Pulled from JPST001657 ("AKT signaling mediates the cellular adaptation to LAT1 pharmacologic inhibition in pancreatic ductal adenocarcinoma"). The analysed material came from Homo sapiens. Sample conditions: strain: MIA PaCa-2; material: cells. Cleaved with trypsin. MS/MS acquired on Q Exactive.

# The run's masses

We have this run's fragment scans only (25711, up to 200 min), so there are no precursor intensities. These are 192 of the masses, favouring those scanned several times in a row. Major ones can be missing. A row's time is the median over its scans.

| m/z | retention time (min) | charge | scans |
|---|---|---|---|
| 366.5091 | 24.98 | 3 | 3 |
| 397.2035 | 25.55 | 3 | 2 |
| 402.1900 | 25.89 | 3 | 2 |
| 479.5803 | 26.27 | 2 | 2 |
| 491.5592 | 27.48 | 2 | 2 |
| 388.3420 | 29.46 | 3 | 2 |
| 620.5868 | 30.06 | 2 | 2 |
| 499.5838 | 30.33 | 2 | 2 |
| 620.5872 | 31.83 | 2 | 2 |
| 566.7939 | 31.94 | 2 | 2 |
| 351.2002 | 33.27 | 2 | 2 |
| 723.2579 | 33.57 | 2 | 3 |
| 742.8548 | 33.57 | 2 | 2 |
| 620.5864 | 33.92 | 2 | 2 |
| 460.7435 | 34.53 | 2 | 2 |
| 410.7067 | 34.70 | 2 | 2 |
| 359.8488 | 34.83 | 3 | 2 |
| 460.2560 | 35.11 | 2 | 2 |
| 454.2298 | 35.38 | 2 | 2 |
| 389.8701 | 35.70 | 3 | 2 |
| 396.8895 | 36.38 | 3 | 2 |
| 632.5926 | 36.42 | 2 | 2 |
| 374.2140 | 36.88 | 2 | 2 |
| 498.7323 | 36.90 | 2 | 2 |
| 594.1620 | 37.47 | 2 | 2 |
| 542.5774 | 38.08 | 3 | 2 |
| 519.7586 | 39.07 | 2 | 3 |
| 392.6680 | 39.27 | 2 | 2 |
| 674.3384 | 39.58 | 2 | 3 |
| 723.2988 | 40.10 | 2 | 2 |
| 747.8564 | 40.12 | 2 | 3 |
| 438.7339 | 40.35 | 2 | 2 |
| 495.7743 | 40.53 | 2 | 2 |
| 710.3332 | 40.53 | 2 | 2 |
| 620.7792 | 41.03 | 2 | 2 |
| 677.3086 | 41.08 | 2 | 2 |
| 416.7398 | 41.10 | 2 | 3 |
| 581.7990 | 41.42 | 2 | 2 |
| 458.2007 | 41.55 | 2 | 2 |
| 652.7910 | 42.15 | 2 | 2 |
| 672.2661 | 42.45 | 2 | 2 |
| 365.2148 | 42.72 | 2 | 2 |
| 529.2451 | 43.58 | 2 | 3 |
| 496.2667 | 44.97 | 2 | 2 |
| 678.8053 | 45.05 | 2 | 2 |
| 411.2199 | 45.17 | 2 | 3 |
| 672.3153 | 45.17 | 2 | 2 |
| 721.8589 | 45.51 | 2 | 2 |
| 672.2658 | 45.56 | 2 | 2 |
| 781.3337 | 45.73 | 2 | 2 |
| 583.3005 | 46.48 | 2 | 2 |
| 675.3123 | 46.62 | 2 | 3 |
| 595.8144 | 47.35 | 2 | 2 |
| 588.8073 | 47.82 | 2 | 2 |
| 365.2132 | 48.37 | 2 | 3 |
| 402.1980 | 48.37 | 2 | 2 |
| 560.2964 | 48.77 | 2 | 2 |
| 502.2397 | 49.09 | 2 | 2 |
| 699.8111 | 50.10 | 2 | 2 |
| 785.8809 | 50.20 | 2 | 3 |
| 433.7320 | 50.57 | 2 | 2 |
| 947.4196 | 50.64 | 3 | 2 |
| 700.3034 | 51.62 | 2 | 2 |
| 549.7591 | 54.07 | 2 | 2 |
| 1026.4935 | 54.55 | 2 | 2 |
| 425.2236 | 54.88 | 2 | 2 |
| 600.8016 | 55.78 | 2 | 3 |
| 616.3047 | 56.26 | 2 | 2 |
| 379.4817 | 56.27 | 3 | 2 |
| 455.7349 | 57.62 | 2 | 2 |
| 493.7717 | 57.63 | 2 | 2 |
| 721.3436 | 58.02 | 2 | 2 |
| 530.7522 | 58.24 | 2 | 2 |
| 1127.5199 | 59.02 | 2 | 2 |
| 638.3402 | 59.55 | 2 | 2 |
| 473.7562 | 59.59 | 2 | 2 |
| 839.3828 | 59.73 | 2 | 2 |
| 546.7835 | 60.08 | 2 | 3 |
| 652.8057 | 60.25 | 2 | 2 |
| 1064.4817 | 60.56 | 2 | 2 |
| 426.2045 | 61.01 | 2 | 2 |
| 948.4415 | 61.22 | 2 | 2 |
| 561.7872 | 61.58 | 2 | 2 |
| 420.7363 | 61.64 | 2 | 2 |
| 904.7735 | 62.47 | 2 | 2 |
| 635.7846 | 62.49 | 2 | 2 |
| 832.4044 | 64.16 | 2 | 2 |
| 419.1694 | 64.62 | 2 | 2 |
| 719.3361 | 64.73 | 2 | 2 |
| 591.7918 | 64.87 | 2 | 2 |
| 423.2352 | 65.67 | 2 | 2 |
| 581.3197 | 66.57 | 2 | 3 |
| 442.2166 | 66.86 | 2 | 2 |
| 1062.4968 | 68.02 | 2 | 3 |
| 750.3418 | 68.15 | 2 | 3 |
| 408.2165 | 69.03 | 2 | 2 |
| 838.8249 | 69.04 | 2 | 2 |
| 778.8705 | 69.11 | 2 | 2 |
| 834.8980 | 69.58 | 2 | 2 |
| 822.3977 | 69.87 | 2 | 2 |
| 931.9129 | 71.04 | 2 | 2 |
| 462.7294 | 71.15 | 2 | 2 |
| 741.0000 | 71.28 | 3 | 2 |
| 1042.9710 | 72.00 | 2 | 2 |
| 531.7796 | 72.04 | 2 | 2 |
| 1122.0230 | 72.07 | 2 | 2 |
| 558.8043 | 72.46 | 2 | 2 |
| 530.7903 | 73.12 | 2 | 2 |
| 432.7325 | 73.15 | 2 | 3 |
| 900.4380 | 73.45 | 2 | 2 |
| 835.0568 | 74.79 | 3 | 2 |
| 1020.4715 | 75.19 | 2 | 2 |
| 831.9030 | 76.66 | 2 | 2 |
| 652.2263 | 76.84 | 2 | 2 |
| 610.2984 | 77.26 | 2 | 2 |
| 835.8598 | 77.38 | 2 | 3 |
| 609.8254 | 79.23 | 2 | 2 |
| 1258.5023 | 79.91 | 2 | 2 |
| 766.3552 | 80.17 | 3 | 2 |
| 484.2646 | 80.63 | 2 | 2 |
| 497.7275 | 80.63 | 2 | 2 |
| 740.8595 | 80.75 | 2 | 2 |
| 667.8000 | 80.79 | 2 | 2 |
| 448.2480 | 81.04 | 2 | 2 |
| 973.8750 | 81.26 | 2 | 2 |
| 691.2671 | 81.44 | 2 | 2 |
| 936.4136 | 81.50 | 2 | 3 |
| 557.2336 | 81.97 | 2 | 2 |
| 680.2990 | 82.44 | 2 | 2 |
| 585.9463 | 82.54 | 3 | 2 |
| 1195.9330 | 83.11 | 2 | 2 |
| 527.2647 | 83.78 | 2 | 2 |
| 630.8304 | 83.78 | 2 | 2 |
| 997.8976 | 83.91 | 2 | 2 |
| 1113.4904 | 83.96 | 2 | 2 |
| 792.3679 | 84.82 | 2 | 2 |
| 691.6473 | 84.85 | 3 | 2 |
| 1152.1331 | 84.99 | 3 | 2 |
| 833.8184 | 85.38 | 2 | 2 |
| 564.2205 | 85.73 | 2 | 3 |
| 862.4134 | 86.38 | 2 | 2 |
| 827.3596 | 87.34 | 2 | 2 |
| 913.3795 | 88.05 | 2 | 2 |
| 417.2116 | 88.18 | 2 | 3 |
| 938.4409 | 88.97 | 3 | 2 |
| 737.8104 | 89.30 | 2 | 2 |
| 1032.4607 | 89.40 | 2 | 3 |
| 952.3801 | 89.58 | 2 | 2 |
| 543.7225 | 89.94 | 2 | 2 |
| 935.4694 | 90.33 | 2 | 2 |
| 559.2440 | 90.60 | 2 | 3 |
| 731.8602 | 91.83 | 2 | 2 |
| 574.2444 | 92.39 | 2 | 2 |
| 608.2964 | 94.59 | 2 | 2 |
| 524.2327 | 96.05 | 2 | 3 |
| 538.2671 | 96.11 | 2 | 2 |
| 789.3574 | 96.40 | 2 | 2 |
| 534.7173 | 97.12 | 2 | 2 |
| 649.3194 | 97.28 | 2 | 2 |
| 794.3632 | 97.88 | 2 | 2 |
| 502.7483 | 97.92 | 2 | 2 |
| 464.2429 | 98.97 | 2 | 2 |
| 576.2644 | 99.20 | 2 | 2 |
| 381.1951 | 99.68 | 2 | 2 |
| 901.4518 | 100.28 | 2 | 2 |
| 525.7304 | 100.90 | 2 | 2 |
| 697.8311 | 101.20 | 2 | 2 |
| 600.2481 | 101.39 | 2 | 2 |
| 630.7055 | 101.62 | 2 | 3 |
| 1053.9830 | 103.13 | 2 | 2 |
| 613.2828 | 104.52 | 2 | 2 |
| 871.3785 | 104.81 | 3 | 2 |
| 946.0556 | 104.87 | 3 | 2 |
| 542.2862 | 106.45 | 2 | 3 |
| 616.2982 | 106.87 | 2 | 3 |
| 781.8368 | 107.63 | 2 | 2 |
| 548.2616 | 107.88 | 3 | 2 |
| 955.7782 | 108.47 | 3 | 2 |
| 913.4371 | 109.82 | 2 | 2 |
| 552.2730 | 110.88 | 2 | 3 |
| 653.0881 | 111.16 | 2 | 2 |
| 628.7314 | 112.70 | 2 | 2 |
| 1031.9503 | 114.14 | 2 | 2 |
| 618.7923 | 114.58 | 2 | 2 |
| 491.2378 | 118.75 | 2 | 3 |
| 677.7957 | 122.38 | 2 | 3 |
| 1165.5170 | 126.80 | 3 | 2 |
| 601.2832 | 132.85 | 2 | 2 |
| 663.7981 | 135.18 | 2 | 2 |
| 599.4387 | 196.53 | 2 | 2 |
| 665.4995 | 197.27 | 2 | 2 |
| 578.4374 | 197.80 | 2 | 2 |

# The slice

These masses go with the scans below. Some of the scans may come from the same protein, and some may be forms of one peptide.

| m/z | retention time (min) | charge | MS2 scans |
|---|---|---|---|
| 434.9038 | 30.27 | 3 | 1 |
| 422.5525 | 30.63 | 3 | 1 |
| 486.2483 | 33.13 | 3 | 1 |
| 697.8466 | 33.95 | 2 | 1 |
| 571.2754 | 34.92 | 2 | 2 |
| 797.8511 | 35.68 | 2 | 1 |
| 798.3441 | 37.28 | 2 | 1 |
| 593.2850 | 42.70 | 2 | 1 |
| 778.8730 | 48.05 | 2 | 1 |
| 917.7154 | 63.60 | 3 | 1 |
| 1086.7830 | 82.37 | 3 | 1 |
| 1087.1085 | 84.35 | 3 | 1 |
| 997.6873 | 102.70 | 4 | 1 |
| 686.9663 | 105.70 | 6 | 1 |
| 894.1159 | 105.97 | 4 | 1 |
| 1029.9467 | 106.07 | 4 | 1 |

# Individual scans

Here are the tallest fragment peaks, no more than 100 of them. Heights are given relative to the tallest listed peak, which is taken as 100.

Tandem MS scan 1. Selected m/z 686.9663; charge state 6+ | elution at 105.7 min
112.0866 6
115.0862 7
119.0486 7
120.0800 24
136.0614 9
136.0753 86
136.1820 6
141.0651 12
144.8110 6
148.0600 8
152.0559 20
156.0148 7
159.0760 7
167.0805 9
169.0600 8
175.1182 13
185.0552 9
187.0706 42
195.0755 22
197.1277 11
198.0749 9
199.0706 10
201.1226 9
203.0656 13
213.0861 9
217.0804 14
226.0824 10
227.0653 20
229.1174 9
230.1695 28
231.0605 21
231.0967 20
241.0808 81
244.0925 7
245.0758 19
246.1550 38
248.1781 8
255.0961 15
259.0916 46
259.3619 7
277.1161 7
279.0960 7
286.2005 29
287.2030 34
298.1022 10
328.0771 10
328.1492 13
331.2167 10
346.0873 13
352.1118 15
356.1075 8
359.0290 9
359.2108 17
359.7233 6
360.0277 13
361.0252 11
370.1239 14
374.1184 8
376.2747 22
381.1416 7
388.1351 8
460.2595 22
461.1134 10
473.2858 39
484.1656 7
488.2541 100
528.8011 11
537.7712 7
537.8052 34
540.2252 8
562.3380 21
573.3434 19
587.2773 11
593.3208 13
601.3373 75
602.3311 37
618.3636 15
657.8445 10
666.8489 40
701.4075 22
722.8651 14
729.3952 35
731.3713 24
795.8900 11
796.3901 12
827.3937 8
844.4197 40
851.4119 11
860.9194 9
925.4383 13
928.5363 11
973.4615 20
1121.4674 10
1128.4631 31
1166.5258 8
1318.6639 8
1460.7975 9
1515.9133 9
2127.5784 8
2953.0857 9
Identified fragments: 376.2747 (y1+), 562.3380 (y3+), 359.7233 (y4++), 473.2858 (y7++), 537.8052 (y8++), 602.3311 (y9++), 666.8489 (y10++), 731.3713 (y11++), 795.8900 (y12++), 359.2108 (b1+), 488.2541 (b2+), 601.3373 (b3+), 729.3952 (b4+), 844.4197 (b5+), 973.4615 (b6+), 701.4075 (y4-NH3+), 928.5363 (y7-NH3+), 528.8011 (y8-H2O++), 593.3208 (y9-H2O++), 657.8445 (y10-H2O++), 851.4119 (y13-H2O++), 827.3937 (b5-NH3+), 331.2167 (a1+), 460.2595 (a2+), 573.3434 (a3+), 159.0760 (internal EG-CO), 169.0600 (internal EG-H2O), 187.0706 (internal EG), 201.1226 (internal VE-CO), 203.0656 (internal DD-CO), 217.0804 (internal DE-CO), 227.0653 (internal DE-H2O), 229.1174 (internal VE), 231.0605 (internal DD), 231.0967 (internal EE-CO), 241.0808 (internal EE-H2O), 244.0925 (internal QD), 245.0758 (internal DE), 259.0916 (internal EE), 279.0960 (internal DY), 346.0873 (internal DDD), 356.1075 (internal DEE-H2O), 370.1239 (internal EEE-H2O), 374.1184 (internal DEE), 388.1351 (internal EEE), 461.1134 (internal DDDD), 112.0866 (immonium R-NH3), 136.0753 (immonium Y), 230.1695 (cleaved tag), 796.3901 (y12++ iso1)
Putative peptide: (+229.16)-EEIQDEEDDDDYVEEGEEEEEEEEGGLRGEK(+229.16)
Probability: 99%
Next best: none found
Protein: Acidic leucine-rich nuclear phosphoprotein 32 family member E (ANP32E, Q9BTT0)

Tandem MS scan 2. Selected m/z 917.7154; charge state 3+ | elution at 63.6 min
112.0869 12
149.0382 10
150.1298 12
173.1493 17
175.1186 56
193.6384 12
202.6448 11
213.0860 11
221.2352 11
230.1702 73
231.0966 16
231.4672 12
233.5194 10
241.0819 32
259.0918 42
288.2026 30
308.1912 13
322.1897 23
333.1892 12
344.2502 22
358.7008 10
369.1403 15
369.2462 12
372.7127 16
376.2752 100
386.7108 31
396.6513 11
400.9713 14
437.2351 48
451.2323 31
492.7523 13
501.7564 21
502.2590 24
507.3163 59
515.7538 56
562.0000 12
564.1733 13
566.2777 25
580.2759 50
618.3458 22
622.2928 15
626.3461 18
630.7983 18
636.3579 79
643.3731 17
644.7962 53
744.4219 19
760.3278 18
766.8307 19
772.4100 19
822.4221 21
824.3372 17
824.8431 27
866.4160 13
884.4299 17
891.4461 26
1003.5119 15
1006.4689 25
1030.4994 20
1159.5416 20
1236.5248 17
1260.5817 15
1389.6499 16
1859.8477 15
Identified fragments: 376.2752 (y1+), 507.3163 (y2+), 636.3579 (y3+), 822.4221 (y5+), 193.6384 (b1++), 643.3731 (b4+), 322.1897 (b4++), 772.4100 (b5+), 386.7108 (b5++), 451.2323 (b6++), 1030.4994 (b7+), 515.7538 (b7++), 1159.5416 (b8+), 580.2759 (b8++), 644.7962 (b9++), 766.8307 (b11++), 824.3372 (b12++), 618.3458 (y3-H2O+), 891.4461 (y6-H3PO4+), 1006.4689 (y7-H3PO4+), 1236.5248 (y9-H3PO4+), 626.3461 (b4-NH3+), 884.4299 (b6-NH3+), 744.4219 (a5+), 231.0966 (internal EE-CO), 241.0819 (internal EE-H2O), 259.0918 (internal EE), 112.0869 (immonium R-NH3), 230.1702 (cleaved tag), 824.8431 (b12++ iso1)
Putative peptide: (+229.16)-RGAEEEEEEEDDDS(+79.97)GEEMK(+229.16)
Probability: 99%
Next best: none found
Protein: Dematin (DMTN, Q08495)

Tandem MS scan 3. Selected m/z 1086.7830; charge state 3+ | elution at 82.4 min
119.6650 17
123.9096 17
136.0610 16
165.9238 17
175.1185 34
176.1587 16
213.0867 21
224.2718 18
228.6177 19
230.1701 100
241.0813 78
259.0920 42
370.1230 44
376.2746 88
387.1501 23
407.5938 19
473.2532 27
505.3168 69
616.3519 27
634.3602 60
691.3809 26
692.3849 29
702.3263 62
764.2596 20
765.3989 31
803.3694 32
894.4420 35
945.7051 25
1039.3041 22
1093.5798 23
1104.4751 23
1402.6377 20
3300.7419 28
Identified fragments: 376.2746 (y1+), 505.3168 (y2+), 634.3602 (y3+), 765.3989 (y4+), 894.4420 (y5+), 473.2532 (b2+), 702.3263 (b4+), 803.3694 (b5+), 616.3519 (y3-H2O+), 387.1501 (internal EEQ), 230.1701 (cleaved tag)
Putative peptide: (+229.16)-QDNDTGNEEQEEEEDDEEEMEEK(+229.16)
Probability: 90%
Next best: none found
Protein: Probable ATP-dependent RNA helicase DDX10 (DDX10, Q13206)

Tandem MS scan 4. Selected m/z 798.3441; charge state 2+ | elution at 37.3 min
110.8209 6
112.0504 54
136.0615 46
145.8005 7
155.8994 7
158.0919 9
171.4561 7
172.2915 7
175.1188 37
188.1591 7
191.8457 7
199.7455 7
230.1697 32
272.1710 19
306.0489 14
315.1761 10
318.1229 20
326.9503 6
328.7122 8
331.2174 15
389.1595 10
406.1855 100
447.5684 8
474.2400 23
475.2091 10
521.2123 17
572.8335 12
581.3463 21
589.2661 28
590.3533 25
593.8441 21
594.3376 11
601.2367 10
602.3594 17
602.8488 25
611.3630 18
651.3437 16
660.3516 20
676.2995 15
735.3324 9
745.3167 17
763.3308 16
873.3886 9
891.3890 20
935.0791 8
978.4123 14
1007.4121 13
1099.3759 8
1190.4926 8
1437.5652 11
Identified fragments: 175.1188 (y1+), 406.1855 (y3+), 521.2123 (y4+), 1007.4121 (y9+), 474.2400 (b2+), 589.2661 (b3+), 676.2995 (b4+), 763.3308 (b5+), 891.3890 (b6+), 978.4123 (b7+), 1190.4926 (b9+), 158.0919 (y1-NH3+), 318.1229 (y2-NH3+), 389.1595 (y3-NH3+), 601.2367 (y5-NH3+), 745.3167 (b5-H2O+), 331.2174 (a1+), 735.3324 (a5+), 230.1697 (cleaved tag)
Putative peptide: (+229.16)-EDDSSQSPN(+0.98)AC(+57.02)R
Probability: 99%
Next best: none found
Protein: Endoplasmic reticulum-Golgi intermediate compartment protein 2 (ERGIC2, Q96RQ1)

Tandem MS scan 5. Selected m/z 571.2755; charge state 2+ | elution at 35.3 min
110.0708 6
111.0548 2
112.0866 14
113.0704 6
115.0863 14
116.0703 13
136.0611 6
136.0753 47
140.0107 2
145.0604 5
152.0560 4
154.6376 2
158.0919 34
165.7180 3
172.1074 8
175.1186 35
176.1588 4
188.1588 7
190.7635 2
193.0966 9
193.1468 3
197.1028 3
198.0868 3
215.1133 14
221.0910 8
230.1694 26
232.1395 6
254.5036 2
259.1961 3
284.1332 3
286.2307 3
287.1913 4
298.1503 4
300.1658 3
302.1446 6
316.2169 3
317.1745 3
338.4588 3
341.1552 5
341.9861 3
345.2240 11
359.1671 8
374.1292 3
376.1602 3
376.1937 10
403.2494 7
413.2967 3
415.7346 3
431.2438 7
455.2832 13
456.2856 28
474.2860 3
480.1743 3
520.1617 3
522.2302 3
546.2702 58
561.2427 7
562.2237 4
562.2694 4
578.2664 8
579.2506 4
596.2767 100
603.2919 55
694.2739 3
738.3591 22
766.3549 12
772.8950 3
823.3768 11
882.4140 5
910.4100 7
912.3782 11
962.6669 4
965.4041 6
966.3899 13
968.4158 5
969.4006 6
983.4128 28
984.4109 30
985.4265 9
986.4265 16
Identified fragments: 175.1186 (y1+), 232.1395 (y2+), 376.1937 (y4+), 596.2767 (y6+), 287.1913 (b1+), 431.2438 (b3+), 546.2702 (b4+), 603.2919 (b5+), 766.3549 (b6+), 823.3768 (b7+), 910.4100 (b8+), 158.0919 (y1-NH3+), 215.1133 (y2-NH3+), 302.1446 (y3-NH3+), 359.1671 (y4-NH3+), 522.2302 (y5-NH3+), 578.2664 (y6-H2O+), 579.2506 (y6-NH3+), 694.2739 (y7-NH3+), 259.1961 (a1+), 316.2169 (a2+), 403.2494 (a3+), 738.3591 (a6+), 882.4140 (a8+), 562.2694 (prec-H2O++), 145.0604 (internal GS), 193.0966 (internal GY-CO), 221.0910 (internal GY), 112.0866 (immonium R-NH3), 136.0753 (immonium Y), 230.1694 (cleaved tag)
Putative peptide: (+229.16)-GGSDGYGSGR
Probability: 99%
Next best: none found
Protein: Heterogeneous nuclear ribonucleoproteins A2/B1 (HNRNPA2B1, P22626)

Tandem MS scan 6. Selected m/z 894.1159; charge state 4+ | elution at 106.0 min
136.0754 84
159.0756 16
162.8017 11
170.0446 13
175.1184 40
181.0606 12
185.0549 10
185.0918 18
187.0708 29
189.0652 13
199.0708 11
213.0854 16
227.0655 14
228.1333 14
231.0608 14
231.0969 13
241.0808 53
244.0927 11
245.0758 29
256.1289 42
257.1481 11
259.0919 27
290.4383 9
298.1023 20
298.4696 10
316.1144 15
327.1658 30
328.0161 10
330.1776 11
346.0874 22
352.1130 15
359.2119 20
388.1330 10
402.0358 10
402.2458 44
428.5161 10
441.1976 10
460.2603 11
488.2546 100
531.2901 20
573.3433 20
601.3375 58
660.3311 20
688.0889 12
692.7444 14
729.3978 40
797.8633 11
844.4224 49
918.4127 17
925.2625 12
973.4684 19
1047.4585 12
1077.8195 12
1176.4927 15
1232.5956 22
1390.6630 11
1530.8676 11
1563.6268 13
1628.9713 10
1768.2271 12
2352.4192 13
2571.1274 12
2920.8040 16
Relative to scan 1, this peptide measures about 543.32 Da lighter. The peaks in common include scan 1's b1+, b2+, b3+, b4+, b5+ and b6+.
Identified fragments: 175.1184 (y1+), 402.2458 (y4+), 531.2901 (y5+), 660.3311 (y6+), 918.4127 (y8+), 1047.4585 (y9+), 1176.4927 (y10+), 359.2119 (b1+), 488.2546 (b2+), 601.3375 (b3+), 729.3978 (b4+), 844.4224 (b5+), 973.4684 (b6+), 460.2603 (a2+), 573.3433 (a3+), 159.0756 (internal EG-CO), 187.0708 (internal EG), 227.0655 (internal DE-H2O), 228.1333 (internal GGL), 231.0608 (internal DD), 231.0969 (internal EE-CO), 241.0808 (internal EE-H2O), 244.0927 (internal QD), 245.0758 (internal DE), 259.0919 (internal EE), 298.1023 (internal EEG-H2O), 316.1144 (internal EEG), 346.0874 (internal DDD), 388.1330 (internal EEE), 136.0754 (immonium Y)
Putative peptide: (+229.16)-EEIQDEEDDDDYVEEGEEEEEEEEGGLR
Probability: 90%
Next best: none found
Protein: Acidic leucine-rich nuclear phosphoprotein 32 family member E (ANP32E, Q9BTT0)

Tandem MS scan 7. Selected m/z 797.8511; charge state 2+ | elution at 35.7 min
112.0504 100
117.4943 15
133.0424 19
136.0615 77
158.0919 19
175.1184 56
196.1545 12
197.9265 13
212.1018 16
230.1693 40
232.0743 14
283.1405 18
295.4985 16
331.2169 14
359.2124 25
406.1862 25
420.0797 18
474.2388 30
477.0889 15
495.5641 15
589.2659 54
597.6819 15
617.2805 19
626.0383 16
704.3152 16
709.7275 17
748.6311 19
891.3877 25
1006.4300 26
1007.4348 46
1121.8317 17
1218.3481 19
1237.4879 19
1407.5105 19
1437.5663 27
Compared with scan 4, this peptide measures about 0.99 Da lighter. The peaks in common include that scan's b2+, b3+, b6+, y1+ and y3+. Shifted by that mass: that scan's y9+ to 1006.4300.
Identified fragments: 175.1184 (y1+), 406.1862 (y3+), 617.2805 (y5+), 704.3152 (y6+), 1006.4300 (y9+), 359.2124 (b1+), 474.2388 (b2+), 589.2659 (b3+), 891.3877 (b6+), 158.0919 (y1-NH3+), 331.2169 (a1+), 283.1405 (internal PNA), 133.0424 (immonium C(cam)), 230.1693 (cleaved tag)
Putative peptide: (+229.16)-EDDSSQSPNAC(+57.02)R
Probability: 99%
Next best: none found
Protein: Endoplasmic reticulum-Golgi intermediate compartment protein 2 (ERGIC2, Q96RQ1)

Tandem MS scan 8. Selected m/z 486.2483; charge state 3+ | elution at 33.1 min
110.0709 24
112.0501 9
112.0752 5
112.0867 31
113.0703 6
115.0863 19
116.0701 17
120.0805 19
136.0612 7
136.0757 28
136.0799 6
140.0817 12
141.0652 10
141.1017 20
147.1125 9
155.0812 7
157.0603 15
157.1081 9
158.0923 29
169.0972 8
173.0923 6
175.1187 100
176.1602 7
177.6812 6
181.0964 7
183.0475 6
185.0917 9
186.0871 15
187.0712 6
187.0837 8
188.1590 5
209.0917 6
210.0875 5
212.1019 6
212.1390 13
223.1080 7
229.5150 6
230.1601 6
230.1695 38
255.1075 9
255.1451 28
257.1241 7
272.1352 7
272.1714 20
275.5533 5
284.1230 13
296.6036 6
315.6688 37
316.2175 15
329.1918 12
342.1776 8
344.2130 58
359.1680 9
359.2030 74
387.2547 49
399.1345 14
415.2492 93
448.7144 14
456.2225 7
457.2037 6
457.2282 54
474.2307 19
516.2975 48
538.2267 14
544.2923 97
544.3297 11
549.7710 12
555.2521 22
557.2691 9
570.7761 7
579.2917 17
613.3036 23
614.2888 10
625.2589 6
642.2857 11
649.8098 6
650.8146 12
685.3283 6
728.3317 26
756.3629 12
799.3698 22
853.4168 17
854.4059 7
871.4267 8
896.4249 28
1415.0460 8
Identified fragments: 175.1187 (y1+), 272.1714 (y2+), 359.2030 (y3+), 474.2307 (y4+), 315.6688 (y5++), 457.2282 (y8++), 557.2691 (y10++), 344.2130 (b1+), 415.2492 (b2+), 544.2923 (b3+), 549.7710 (b8++), 157.1081 (y1-H2O+), 158.0923 (y1-NH3+), 255.1451 (y2-NH3+), 342.1776 (y3-NH3+), 456.2225 (y4-H2O+), 457.2037 (y4-NH3+), 613.3036 (y5-NH3+), 728.3317 (y6-NH3+), 799.3698 (y7-NH3+), 896.4249 (y8-NH3+), 448.7144 (y8-NH3++), 316.2175 (a1+), 387.2547 (a2+), 516.2975 (a3+), 141.1017 (internal PA-CO), 169.0972 (internal PA), 185.0917 (internal SP), 187.0712 (internal AD), 272.1352 (internal DR), 284.1230 (internal PAD), 359.1680 (internal RDS), 555.2521 (internal PADRD), 642.2857 (internal PADRDS), 112.0867 (immonium R-NH3), 230.1695 (cleaved tag)
Putative peptide: (+229.16)-NAEPADRDSPR
Probability: 99%
Next best: none found
Protein: UDP-N-acetylhexosamine pyrophosphorylase-like protein 1 (UAP1L1, Q3KQV9)

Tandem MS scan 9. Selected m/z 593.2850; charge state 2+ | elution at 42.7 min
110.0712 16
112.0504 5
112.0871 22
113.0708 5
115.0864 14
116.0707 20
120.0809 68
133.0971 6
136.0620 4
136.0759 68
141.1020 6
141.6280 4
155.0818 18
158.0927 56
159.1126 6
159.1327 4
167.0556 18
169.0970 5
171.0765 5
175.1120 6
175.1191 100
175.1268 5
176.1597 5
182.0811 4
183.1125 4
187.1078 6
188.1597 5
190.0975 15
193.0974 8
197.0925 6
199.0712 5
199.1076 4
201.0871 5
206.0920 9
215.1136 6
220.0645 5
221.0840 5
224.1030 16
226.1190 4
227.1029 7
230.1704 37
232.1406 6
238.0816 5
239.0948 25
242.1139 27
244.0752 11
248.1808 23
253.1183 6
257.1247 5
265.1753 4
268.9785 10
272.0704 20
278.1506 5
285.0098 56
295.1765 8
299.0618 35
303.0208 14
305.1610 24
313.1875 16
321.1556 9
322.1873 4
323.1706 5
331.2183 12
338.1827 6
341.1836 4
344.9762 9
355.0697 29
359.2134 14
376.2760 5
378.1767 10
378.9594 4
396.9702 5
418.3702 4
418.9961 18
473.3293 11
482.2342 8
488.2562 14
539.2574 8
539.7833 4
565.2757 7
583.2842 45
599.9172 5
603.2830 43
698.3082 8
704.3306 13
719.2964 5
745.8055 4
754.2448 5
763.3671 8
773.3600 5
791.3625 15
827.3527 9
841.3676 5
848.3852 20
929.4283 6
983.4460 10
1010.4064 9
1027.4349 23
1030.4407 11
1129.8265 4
Identified fragments: 175.1191 (y1+), 338.1827 (y2+), 482.2342 (y4+), 583.2842 (y5+), 698.3082 (y6+), 827.3527 (y7+), 359.2134 (b1+), 488.2562 (b2+), 603.2830 (b3+), 704.3306 (b4+), 791.3625 (b5+), 848.3852 (b6+), 158.0927 (y1-NH3+), 321.1556 (y2-NH3+), 378.1767 (y3-NH3+), 565.2757 (y5-H2O+), 331.2183 (a1+), 763.3671 (a5+), 112.0871 (immonium R-NH3), 136.0759 (immonium Y), 230.1704 (cleaved tag)
Putative peptide: (+229.16)-EEDTSGYR
Probability: 99%
Next best: none found
Protein: Desmoplakin (DSP, P15924)

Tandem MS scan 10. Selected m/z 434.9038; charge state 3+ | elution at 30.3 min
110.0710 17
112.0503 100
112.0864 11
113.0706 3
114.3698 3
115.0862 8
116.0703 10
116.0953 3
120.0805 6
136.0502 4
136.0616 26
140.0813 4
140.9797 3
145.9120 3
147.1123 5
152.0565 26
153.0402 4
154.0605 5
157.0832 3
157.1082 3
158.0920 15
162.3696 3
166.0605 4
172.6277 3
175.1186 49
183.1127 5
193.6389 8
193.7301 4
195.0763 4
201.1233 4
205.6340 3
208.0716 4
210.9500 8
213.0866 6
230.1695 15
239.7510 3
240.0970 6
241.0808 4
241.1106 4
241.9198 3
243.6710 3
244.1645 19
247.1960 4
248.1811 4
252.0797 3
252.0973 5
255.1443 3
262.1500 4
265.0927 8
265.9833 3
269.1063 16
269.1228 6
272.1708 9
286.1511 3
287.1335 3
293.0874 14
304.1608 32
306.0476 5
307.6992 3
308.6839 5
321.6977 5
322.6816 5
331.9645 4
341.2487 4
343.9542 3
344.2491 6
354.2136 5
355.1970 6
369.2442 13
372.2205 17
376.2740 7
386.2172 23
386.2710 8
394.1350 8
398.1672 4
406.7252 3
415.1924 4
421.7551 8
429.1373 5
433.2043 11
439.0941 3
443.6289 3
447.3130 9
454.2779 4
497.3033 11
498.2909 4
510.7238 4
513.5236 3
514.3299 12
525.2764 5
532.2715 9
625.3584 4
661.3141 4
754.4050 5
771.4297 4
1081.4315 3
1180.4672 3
Identified fragments: 175.1186 (y1+), 304.1608 (y2+), 433.2043 (y3+), 532.2715 (y4+), 661.3141 (y5+), 386.2710 (b1+), 193.6389 (b1++), 514.3299 (b2+), 321.6977 (b3++), 771.4297 (b4+), 386.2172 (b4++), 157.1082 (y1-H2O+), 158.0920 (y1-NH3+), 286.1511 (y2-H2O+), 287.1335 (y2-NH3+), 415.1924 (y3-H2O+), 497.3033 (b2-NH3+), 625.3584 (b3-NH3+), 754.4050 (b4-NH3+), 112.0864 (immonium R-NH3), 230.1695 (cleaved tag)
Putative peptide: (+229.16)-RQQEVEER
Probability: 99%
Next best: none found
Protein: Probable ATP-dependent RNA helicase DDX23 (DDX23, Q9BUQ8)

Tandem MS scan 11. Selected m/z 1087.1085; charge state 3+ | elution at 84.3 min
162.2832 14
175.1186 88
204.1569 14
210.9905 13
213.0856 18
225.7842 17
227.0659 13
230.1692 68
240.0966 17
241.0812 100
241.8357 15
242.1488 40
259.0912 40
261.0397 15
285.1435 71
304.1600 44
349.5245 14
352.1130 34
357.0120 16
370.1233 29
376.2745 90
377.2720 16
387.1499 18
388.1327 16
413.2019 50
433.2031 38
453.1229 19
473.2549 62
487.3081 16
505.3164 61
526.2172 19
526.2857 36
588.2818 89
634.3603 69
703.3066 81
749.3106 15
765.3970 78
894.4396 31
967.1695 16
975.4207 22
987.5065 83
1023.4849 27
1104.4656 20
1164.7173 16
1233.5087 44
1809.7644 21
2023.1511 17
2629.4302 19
Relative to scan 3, this peptide measures about 0.98 Da heavier. Recurring here: that scan's b2+, y1+, y2+, y3+, y4+ and y5+. Moved by the same mass: that scan's b4+ to 703.3066.
Identified fragments: 376.2745 (y1+), 505.3164 (y2+), 634.3603 (y3+), 765.3970 (y4+), 894.4396 (y5+), 1023.4849 (y6+), 473.2549 (b2+), 588.2818 (b3+), 703.3066 (b4+), 975.4207 (b7+), 1104.4656 (b8+), 1233.5087 (b9+), 487.3081 (y2-H2O+), 370.1233 (internal EEE-H2O), 387.1499 (internal EEQ), 388.1327 (internal EEE), 230.1692 (cleaved tag)
Putative peptide: (+229.16)-QDN(+0.98)DTGNEEQEEEEDDEEEMEEK(+229.16)
Probability: 99%
Next best: none found
Protein: Probable ATP-dependent RNA helicase DDX10 (DDX10, Q13206)

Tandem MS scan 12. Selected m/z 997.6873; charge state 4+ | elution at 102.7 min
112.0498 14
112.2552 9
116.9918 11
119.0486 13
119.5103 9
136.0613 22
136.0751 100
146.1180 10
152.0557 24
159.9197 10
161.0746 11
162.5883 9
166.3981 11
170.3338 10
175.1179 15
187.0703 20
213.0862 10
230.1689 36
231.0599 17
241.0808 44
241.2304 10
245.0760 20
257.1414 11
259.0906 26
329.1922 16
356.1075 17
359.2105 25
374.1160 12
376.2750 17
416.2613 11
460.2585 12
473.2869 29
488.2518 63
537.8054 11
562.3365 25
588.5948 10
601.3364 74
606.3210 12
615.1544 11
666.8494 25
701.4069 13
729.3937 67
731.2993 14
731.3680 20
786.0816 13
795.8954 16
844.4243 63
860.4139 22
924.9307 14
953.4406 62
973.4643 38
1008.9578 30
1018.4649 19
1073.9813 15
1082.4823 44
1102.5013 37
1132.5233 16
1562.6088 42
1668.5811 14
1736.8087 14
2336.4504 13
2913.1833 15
Against scan 1, the neutral mass is about 129.03 Da lighter. Shared peaks include scan 1's b1+, y1+, y3+, y7++, y8++, y10++, y11++ and y12++. Shifted by that mass: scan 1's b6+ to 844.4243 (b5+ here).
Identified fragments: 376.2750 (y1+), 562.3365 (y3+), 416.2613 (y5++), 473.2869 (y7++), 537.8054 (y8++), 666.8494 (y10++), 731.3680 (y11++), 795.8954 (y12++), 860.4139 (y13++), 924.9307 (y14++), 1082.4823 (y17++), 359.2105 (b1+), 844.4243 (b5+), 973.4643 (b6+), 701.4069 (y4-NH3+), 1008.9578 (y16-H2O++), 1073.9813 (y17-NH3++), 356.1075 (internal DEE-H2O), 374.1160 (internal DEE), 136.0751 (immonium Y), 230.1689 (cleaved tag)
Putative peptide: (+229.16)-EIQDEEDDDDYVEEGEEEEEEEEGGLRGEK(+229.16)
Probability: 90%
Next best: none found
Protein: Acidic leucine-rich nuclear phosphoprotein 32 family member E (ANP32E, Q9BTT0)

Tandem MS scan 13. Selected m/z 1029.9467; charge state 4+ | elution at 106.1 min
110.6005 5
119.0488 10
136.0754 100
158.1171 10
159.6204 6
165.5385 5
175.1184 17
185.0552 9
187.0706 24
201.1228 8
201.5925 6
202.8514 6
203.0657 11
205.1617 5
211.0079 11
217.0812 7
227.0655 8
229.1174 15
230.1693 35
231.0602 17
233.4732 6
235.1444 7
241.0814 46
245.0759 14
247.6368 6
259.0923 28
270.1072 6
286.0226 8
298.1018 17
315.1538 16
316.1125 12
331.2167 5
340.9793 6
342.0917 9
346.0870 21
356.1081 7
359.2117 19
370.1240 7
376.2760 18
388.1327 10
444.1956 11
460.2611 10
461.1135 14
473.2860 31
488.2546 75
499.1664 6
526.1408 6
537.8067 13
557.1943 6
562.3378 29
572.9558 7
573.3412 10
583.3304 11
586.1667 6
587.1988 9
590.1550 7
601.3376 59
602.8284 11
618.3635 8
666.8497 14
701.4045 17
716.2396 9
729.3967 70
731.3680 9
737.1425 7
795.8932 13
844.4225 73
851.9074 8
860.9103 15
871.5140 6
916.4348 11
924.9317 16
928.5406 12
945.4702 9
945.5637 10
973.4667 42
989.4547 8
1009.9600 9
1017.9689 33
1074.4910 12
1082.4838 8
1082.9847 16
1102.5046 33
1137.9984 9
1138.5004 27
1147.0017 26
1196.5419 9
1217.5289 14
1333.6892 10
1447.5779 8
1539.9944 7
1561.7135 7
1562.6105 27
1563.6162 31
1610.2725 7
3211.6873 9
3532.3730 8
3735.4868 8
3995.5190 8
The same neutral mass as scan 1, in a different charge state and at about the same time. Recurring here: that scan's b6+, y1+, y3+, y7++, y8++, y10++, y11++ and y12++.
Identified fragments: 376.2760 (y1+), 562.3378 (y3+), 945.5637 (y7+), 473.2860 (y7++), 537.8067 (y8++), 666.8497 (y10++), 731.3680 (y11++), 795.8932 (y12++), 924.9317 (y14++), 989.4547 (y15++), 1017.9689 (y16++), 1082.4838 (y17++), 1147.0017 (y18++), 1196.5419 (y19++), 359.2117 (b1+), 488.2546 (b2+), 601.3376 (b3+), 729.3967 (b4+), 844.4225 (b5+), 973.4667 (b6+), 1102.5046 (b7+), 1217.5289 (b8+), 1447.5779 (b10+), 1562.6105 (b11+), 701.4045 (y4-NH3+), 871.5140 (y6-NH3+), 928.5406 (y7-NH3+), 851.9074 (y13-NH3++), 1137.9984 (y18-H2O++), 1138.5004 (y18-NH3++), 583.3304 (b3-H2O+), 331.2167 (a1+), 460.2611 (a2+), 573.3412 (a3+), 945.4702 (a6+), 187.0706 (internal EG), 201.1228 (internal VE-CO), 203.0657 (internal DD-CO), 217.0812 (internal DE-CO), 227.0655 (internal DE-H2O), 229.1174 (internal VE), 231.0602 (internal DD), 241.0814 (internal EE-H2O), 245.0759 (internal DE), 259.0923 (internal EE), 298.1018 (internal EEG-H2O), 316.1125 (internal EEG), 346.0870 (internal DDD), 370.1240 (internal EEE-H2O), 388.1327 (internal EEE), 461.1135 (internal DDDD), 136.0754 (immonium Y), 230.1693 (cleaved tag), 1082.9847 (y17++ iso1), 1563.6162 (b11+ iso1)
Putative peptide: (+229.16)-EEIQDEEDDDDYVEEGEEEEEEEEGGLRGEK(+229.16)
Probability: 99%
Next best: none found
Protein: Acidic leucine-rich nuclear phosphoprotein 32 family member E (ANP32E, Q9BTT0)

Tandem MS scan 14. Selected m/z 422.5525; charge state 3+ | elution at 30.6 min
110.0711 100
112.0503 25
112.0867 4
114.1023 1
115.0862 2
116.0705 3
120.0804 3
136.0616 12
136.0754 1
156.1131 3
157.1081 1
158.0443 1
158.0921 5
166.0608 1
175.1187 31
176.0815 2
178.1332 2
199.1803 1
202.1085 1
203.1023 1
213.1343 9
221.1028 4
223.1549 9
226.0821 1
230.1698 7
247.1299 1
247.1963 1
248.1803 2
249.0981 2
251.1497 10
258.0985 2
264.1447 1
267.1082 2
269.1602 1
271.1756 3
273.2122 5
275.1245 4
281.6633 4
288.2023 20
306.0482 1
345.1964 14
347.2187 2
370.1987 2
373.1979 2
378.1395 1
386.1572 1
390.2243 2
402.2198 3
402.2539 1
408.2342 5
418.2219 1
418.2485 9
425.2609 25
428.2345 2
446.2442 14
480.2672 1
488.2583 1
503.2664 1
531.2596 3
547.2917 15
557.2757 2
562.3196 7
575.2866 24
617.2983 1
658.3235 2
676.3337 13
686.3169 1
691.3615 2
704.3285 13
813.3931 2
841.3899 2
Identified fragments: 175.1187 (y1+), 288.2023 (y2+), 425.2609 (y3+), 213.1343 (y3++), 562.3196 (y4+), 281.6633 (y4++), 691.3615 (y5+), 345.1964 (b1+), 446.2442 (b2+), 575.2866 (b3+), 704.3285 (b4+), 841.3899 (b5+), 157.1081 (y1-H2O+), 158.0921 (y1-NH3+), 271.1756 (y2-NH3+), 408.2342 (y3-NH3+), 428.2345 (b2-H2O+), 557.2757 (b3-H2O+), 686.3169 (b4-H2O+), 418.2485 (a2+), 547.2917 (a3+), 676.3337 (a4+), 813.3931 (a5+), 223.1549 (internal HL-CO), 247.1299 (internal HH-CO), 249.0981 (internal EH-H2O), 251.1497 (internal HL), 267.1082 (internal EH), 275.1245 (internal HH), 110.0711 (immonium H), 112.0867 (immonium R-NH3), 230.1698 (cleaved tag)
Putative peptide: (+229.16)-DTEEHHLR
Probability: 99%
Next best: none found
Protein: Heterogeneous nuclear ribonucleoproteins A2/B1 (HNRNPA2B1, P22626) (or a close relative)

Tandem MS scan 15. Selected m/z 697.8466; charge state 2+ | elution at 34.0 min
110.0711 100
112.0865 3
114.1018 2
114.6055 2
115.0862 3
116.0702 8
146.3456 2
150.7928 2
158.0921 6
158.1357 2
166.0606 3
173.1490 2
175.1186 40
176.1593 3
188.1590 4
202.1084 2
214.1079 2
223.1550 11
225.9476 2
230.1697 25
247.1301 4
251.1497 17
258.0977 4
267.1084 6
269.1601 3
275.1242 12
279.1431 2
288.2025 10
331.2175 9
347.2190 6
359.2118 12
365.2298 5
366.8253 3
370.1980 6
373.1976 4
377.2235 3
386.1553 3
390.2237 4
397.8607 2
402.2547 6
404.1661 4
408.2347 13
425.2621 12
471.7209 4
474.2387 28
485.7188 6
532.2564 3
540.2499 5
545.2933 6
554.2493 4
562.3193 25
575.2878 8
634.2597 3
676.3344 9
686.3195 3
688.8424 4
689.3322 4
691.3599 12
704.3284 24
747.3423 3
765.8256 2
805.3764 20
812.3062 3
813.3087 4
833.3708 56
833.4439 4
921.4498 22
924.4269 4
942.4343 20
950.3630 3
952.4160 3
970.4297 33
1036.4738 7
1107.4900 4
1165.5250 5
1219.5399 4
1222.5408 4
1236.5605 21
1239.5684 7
Relative to scan 14, the neutral mass is about 129.04 Da heavier. The peaks in common include scan 14's y1+, y2+, y3+, y4+ and y5+. Shifted by that mass: scan 14's b1+ to 474.2387 (b2+ here), b2+ to 575.2878 (b3+ here), b3+ to 704.3284 (b4+ here), b4+ to 833.3708 (b5+ here), b5+ to 970.4297 (b6+ here).
Identified fragments: 175.1186 (y1+), 288.2025 (y2+), 425.2621 (y3+), 562.3193 (y4+), 691.3599 (y5+), 921.4498 (y7+), 1036.4738 (y8+), 359.2118 (b1+), 474.2387 (b2+), 575.2878 (b3+), 704.3284 (b4+), 833.3708 (b5+), 970.4297 (b6+), 485.7188 (b6++), 1107.4900 (b7+), 554.2493 (b7++), 158.0921 (y1-NH3+), 408.2347 (y3-NH3+), 545.2933 (y4-NH3+), 686.3195 (b4-H2O+), 952.4160 (b6-H2O+), 331.2175 (a1+), 676.3344 (a4+), 805.3764 (a5+), 942.4343 (a6+), 688.8424 (prec-H2O++), 689.3322 (prec-NH3++), 223.1550 (internal HL-CO), 247.1301 (internal HH-CO), 251.1497 (internal HL), 267.1084 (internal EH), 275.1242 (internal HH), 386.1553 (internal EHH-H2O), 404.1661 (internal EHH), 110.0711 (immonium H), 112.0865 (immonium R-NH3), 230.1697 (cleaved tag)
Putative peptide: (+229.16)-EDTEEHHLR
Probability: 99%
Next best: none found
Protein: Heterogeneous nuclear ribonucleoproteins A2/B1 (HNRNPA2B1, P22626) (or a close relative)

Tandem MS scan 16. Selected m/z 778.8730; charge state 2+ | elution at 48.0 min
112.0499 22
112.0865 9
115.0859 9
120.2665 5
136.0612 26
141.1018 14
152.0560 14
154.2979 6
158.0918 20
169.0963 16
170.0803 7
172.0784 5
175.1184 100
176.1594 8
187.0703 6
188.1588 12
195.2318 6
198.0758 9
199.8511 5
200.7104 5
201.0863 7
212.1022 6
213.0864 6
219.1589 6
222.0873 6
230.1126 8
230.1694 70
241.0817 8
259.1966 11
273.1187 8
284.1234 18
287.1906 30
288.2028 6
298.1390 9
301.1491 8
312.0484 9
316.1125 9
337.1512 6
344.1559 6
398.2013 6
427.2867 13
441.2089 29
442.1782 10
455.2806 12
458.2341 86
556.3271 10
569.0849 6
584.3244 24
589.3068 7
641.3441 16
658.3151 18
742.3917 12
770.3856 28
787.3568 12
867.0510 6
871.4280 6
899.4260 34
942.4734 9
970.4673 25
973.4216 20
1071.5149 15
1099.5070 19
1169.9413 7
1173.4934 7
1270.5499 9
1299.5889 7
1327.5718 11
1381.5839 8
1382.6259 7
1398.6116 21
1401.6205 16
Identified fragments: 175.1184 (y1+), 458.2341 (y4+), 658.3151 (y6+), 787.3568 (y7+), 973.4216 (y9+), 1173.4934 (y11+), 1270.5499 (y12+), 287.1906 (b1+), 455.2806 (b3+), 584.3244 (b4+), 641.3441 (b5+), 770.3856 (b6+), 899.4260 (b7+), 970.4673 (b8+), 1099.5070 (b9+), 1382.6259 (b12+), 158.0918 (y1-NH3+), 273.1187 (y2-NH3+), 344.1559 (y3-NH3+), 441.2089 (y4-NH3+), 259.1966 (a1+), 427.2867 (a3+), 556.3271 (a4+), 742.3917 (a6+), 871.4280 (a7+), 942.4734 (a8+), 1071.5149 (a9+), 141.1018 (internal PA-CO), 169.0963 (internal PA), 187.0703 (internal EG), 201.0863 (internal AE), 284.1234 (internal PAD), 298.1390 (internal PAE), 316.1125 (internal EGE), 112.0865 (immonium R-NH3), 230.1694 (cleaved tag)
Putative peptide: (+229.16)-GPAEGEEAEPADR
Probability: 99%
Next best: none found
Protein: Protein phosphatase 1 regulatory subunit 12C (PPP1R12C, Q9BZL4)

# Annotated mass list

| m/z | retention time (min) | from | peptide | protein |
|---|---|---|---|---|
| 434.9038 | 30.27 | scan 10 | (+229.16)-RQQEVEER | DDX23 |
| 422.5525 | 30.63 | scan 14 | (+229.16)-DTEEHHLR | HNRNPA2B1 (or a close relative) |
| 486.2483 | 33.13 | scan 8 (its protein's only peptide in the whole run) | (+229.16)-NAEPADRDSPR | UAP1L1 (rests on one peptide) |
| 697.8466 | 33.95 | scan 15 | (+229.16)-EDTEEHHLR | HNRNPA2B1 (or a close relative) |
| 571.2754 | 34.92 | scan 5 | (+229.16)-GGSDGYGSGR | HNRNPA2B1 |
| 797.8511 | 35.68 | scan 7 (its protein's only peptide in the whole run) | (+229.16)-EDDSSQSPNAC(+57.02)R | ERGIC2 (rests on one peptide) |
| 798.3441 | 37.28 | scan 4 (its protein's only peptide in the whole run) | (+229.16)-EDDSSQSPN(+0.98)AC(+57.02)R | ERGIC2 (rests on one peptide) |
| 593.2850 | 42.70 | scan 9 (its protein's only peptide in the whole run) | (+229.16)-EEDTSGYR | DSP (rests on one peptide) |
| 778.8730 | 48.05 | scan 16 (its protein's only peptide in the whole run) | (+229.16)-GPAEGEEAEPADR | PPP1R12C (rests on one peptide) |
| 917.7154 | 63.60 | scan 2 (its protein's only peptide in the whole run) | (+229.16)-RGAEEEEEEEDDDS(+79.97)GEEMK(+229.16) | DMTN (rests on one peptide) |
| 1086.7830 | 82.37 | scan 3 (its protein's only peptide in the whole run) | (+229.16)-QDNDTGNEEQEEEEDDEEEMEEK(+229.16) | DDX10 (rests on one peptide) |
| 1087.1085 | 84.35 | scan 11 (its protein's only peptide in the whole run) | (+229.16)-QDN(+0.98)DTGNEEQEEEEDDEEEMEEK(+229.16) | DDX10 (rests on one peptide) |
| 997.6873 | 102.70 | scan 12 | (+229.16)-EIQDEEDDDDYVEEGEEEEEEEEGGLRGEK(+229.16) | ANP32E |
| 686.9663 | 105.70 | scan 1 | (+229.16)-EEIQDEEDDDDYVEEGEEEEEEEEGGLRGEK(+229.16) | ANP32E |
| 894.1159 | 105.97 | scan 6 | (+229.16)-EEIQDEEDDDDYVEEGEEEEEEEEGGLR | ANP32E |
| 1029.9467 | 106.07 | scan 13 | (+229.16)-EEIQDEEDDDDYVEEGEEEEEEEEGGLRGEK(+229.16) | ANP32E |

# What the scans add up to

- Scans 1, 6, 12 and 13: 3 peptides of Acidic leucine-rich nuclear phosphoprotein 32 family member E (ANP32E, Q9BTT0). These scans cover residues 224-254 of its 268 residues.
- Scans 5, 14 and 15: 3 peptides of Heterogeneous nuclear ribonucleoproteins A2/B1 (HNRNPA2B1, P22626). These scans cover residues 121-129 and 229-238 of its 353 residues. 2 of the peptides could also come from a close relative.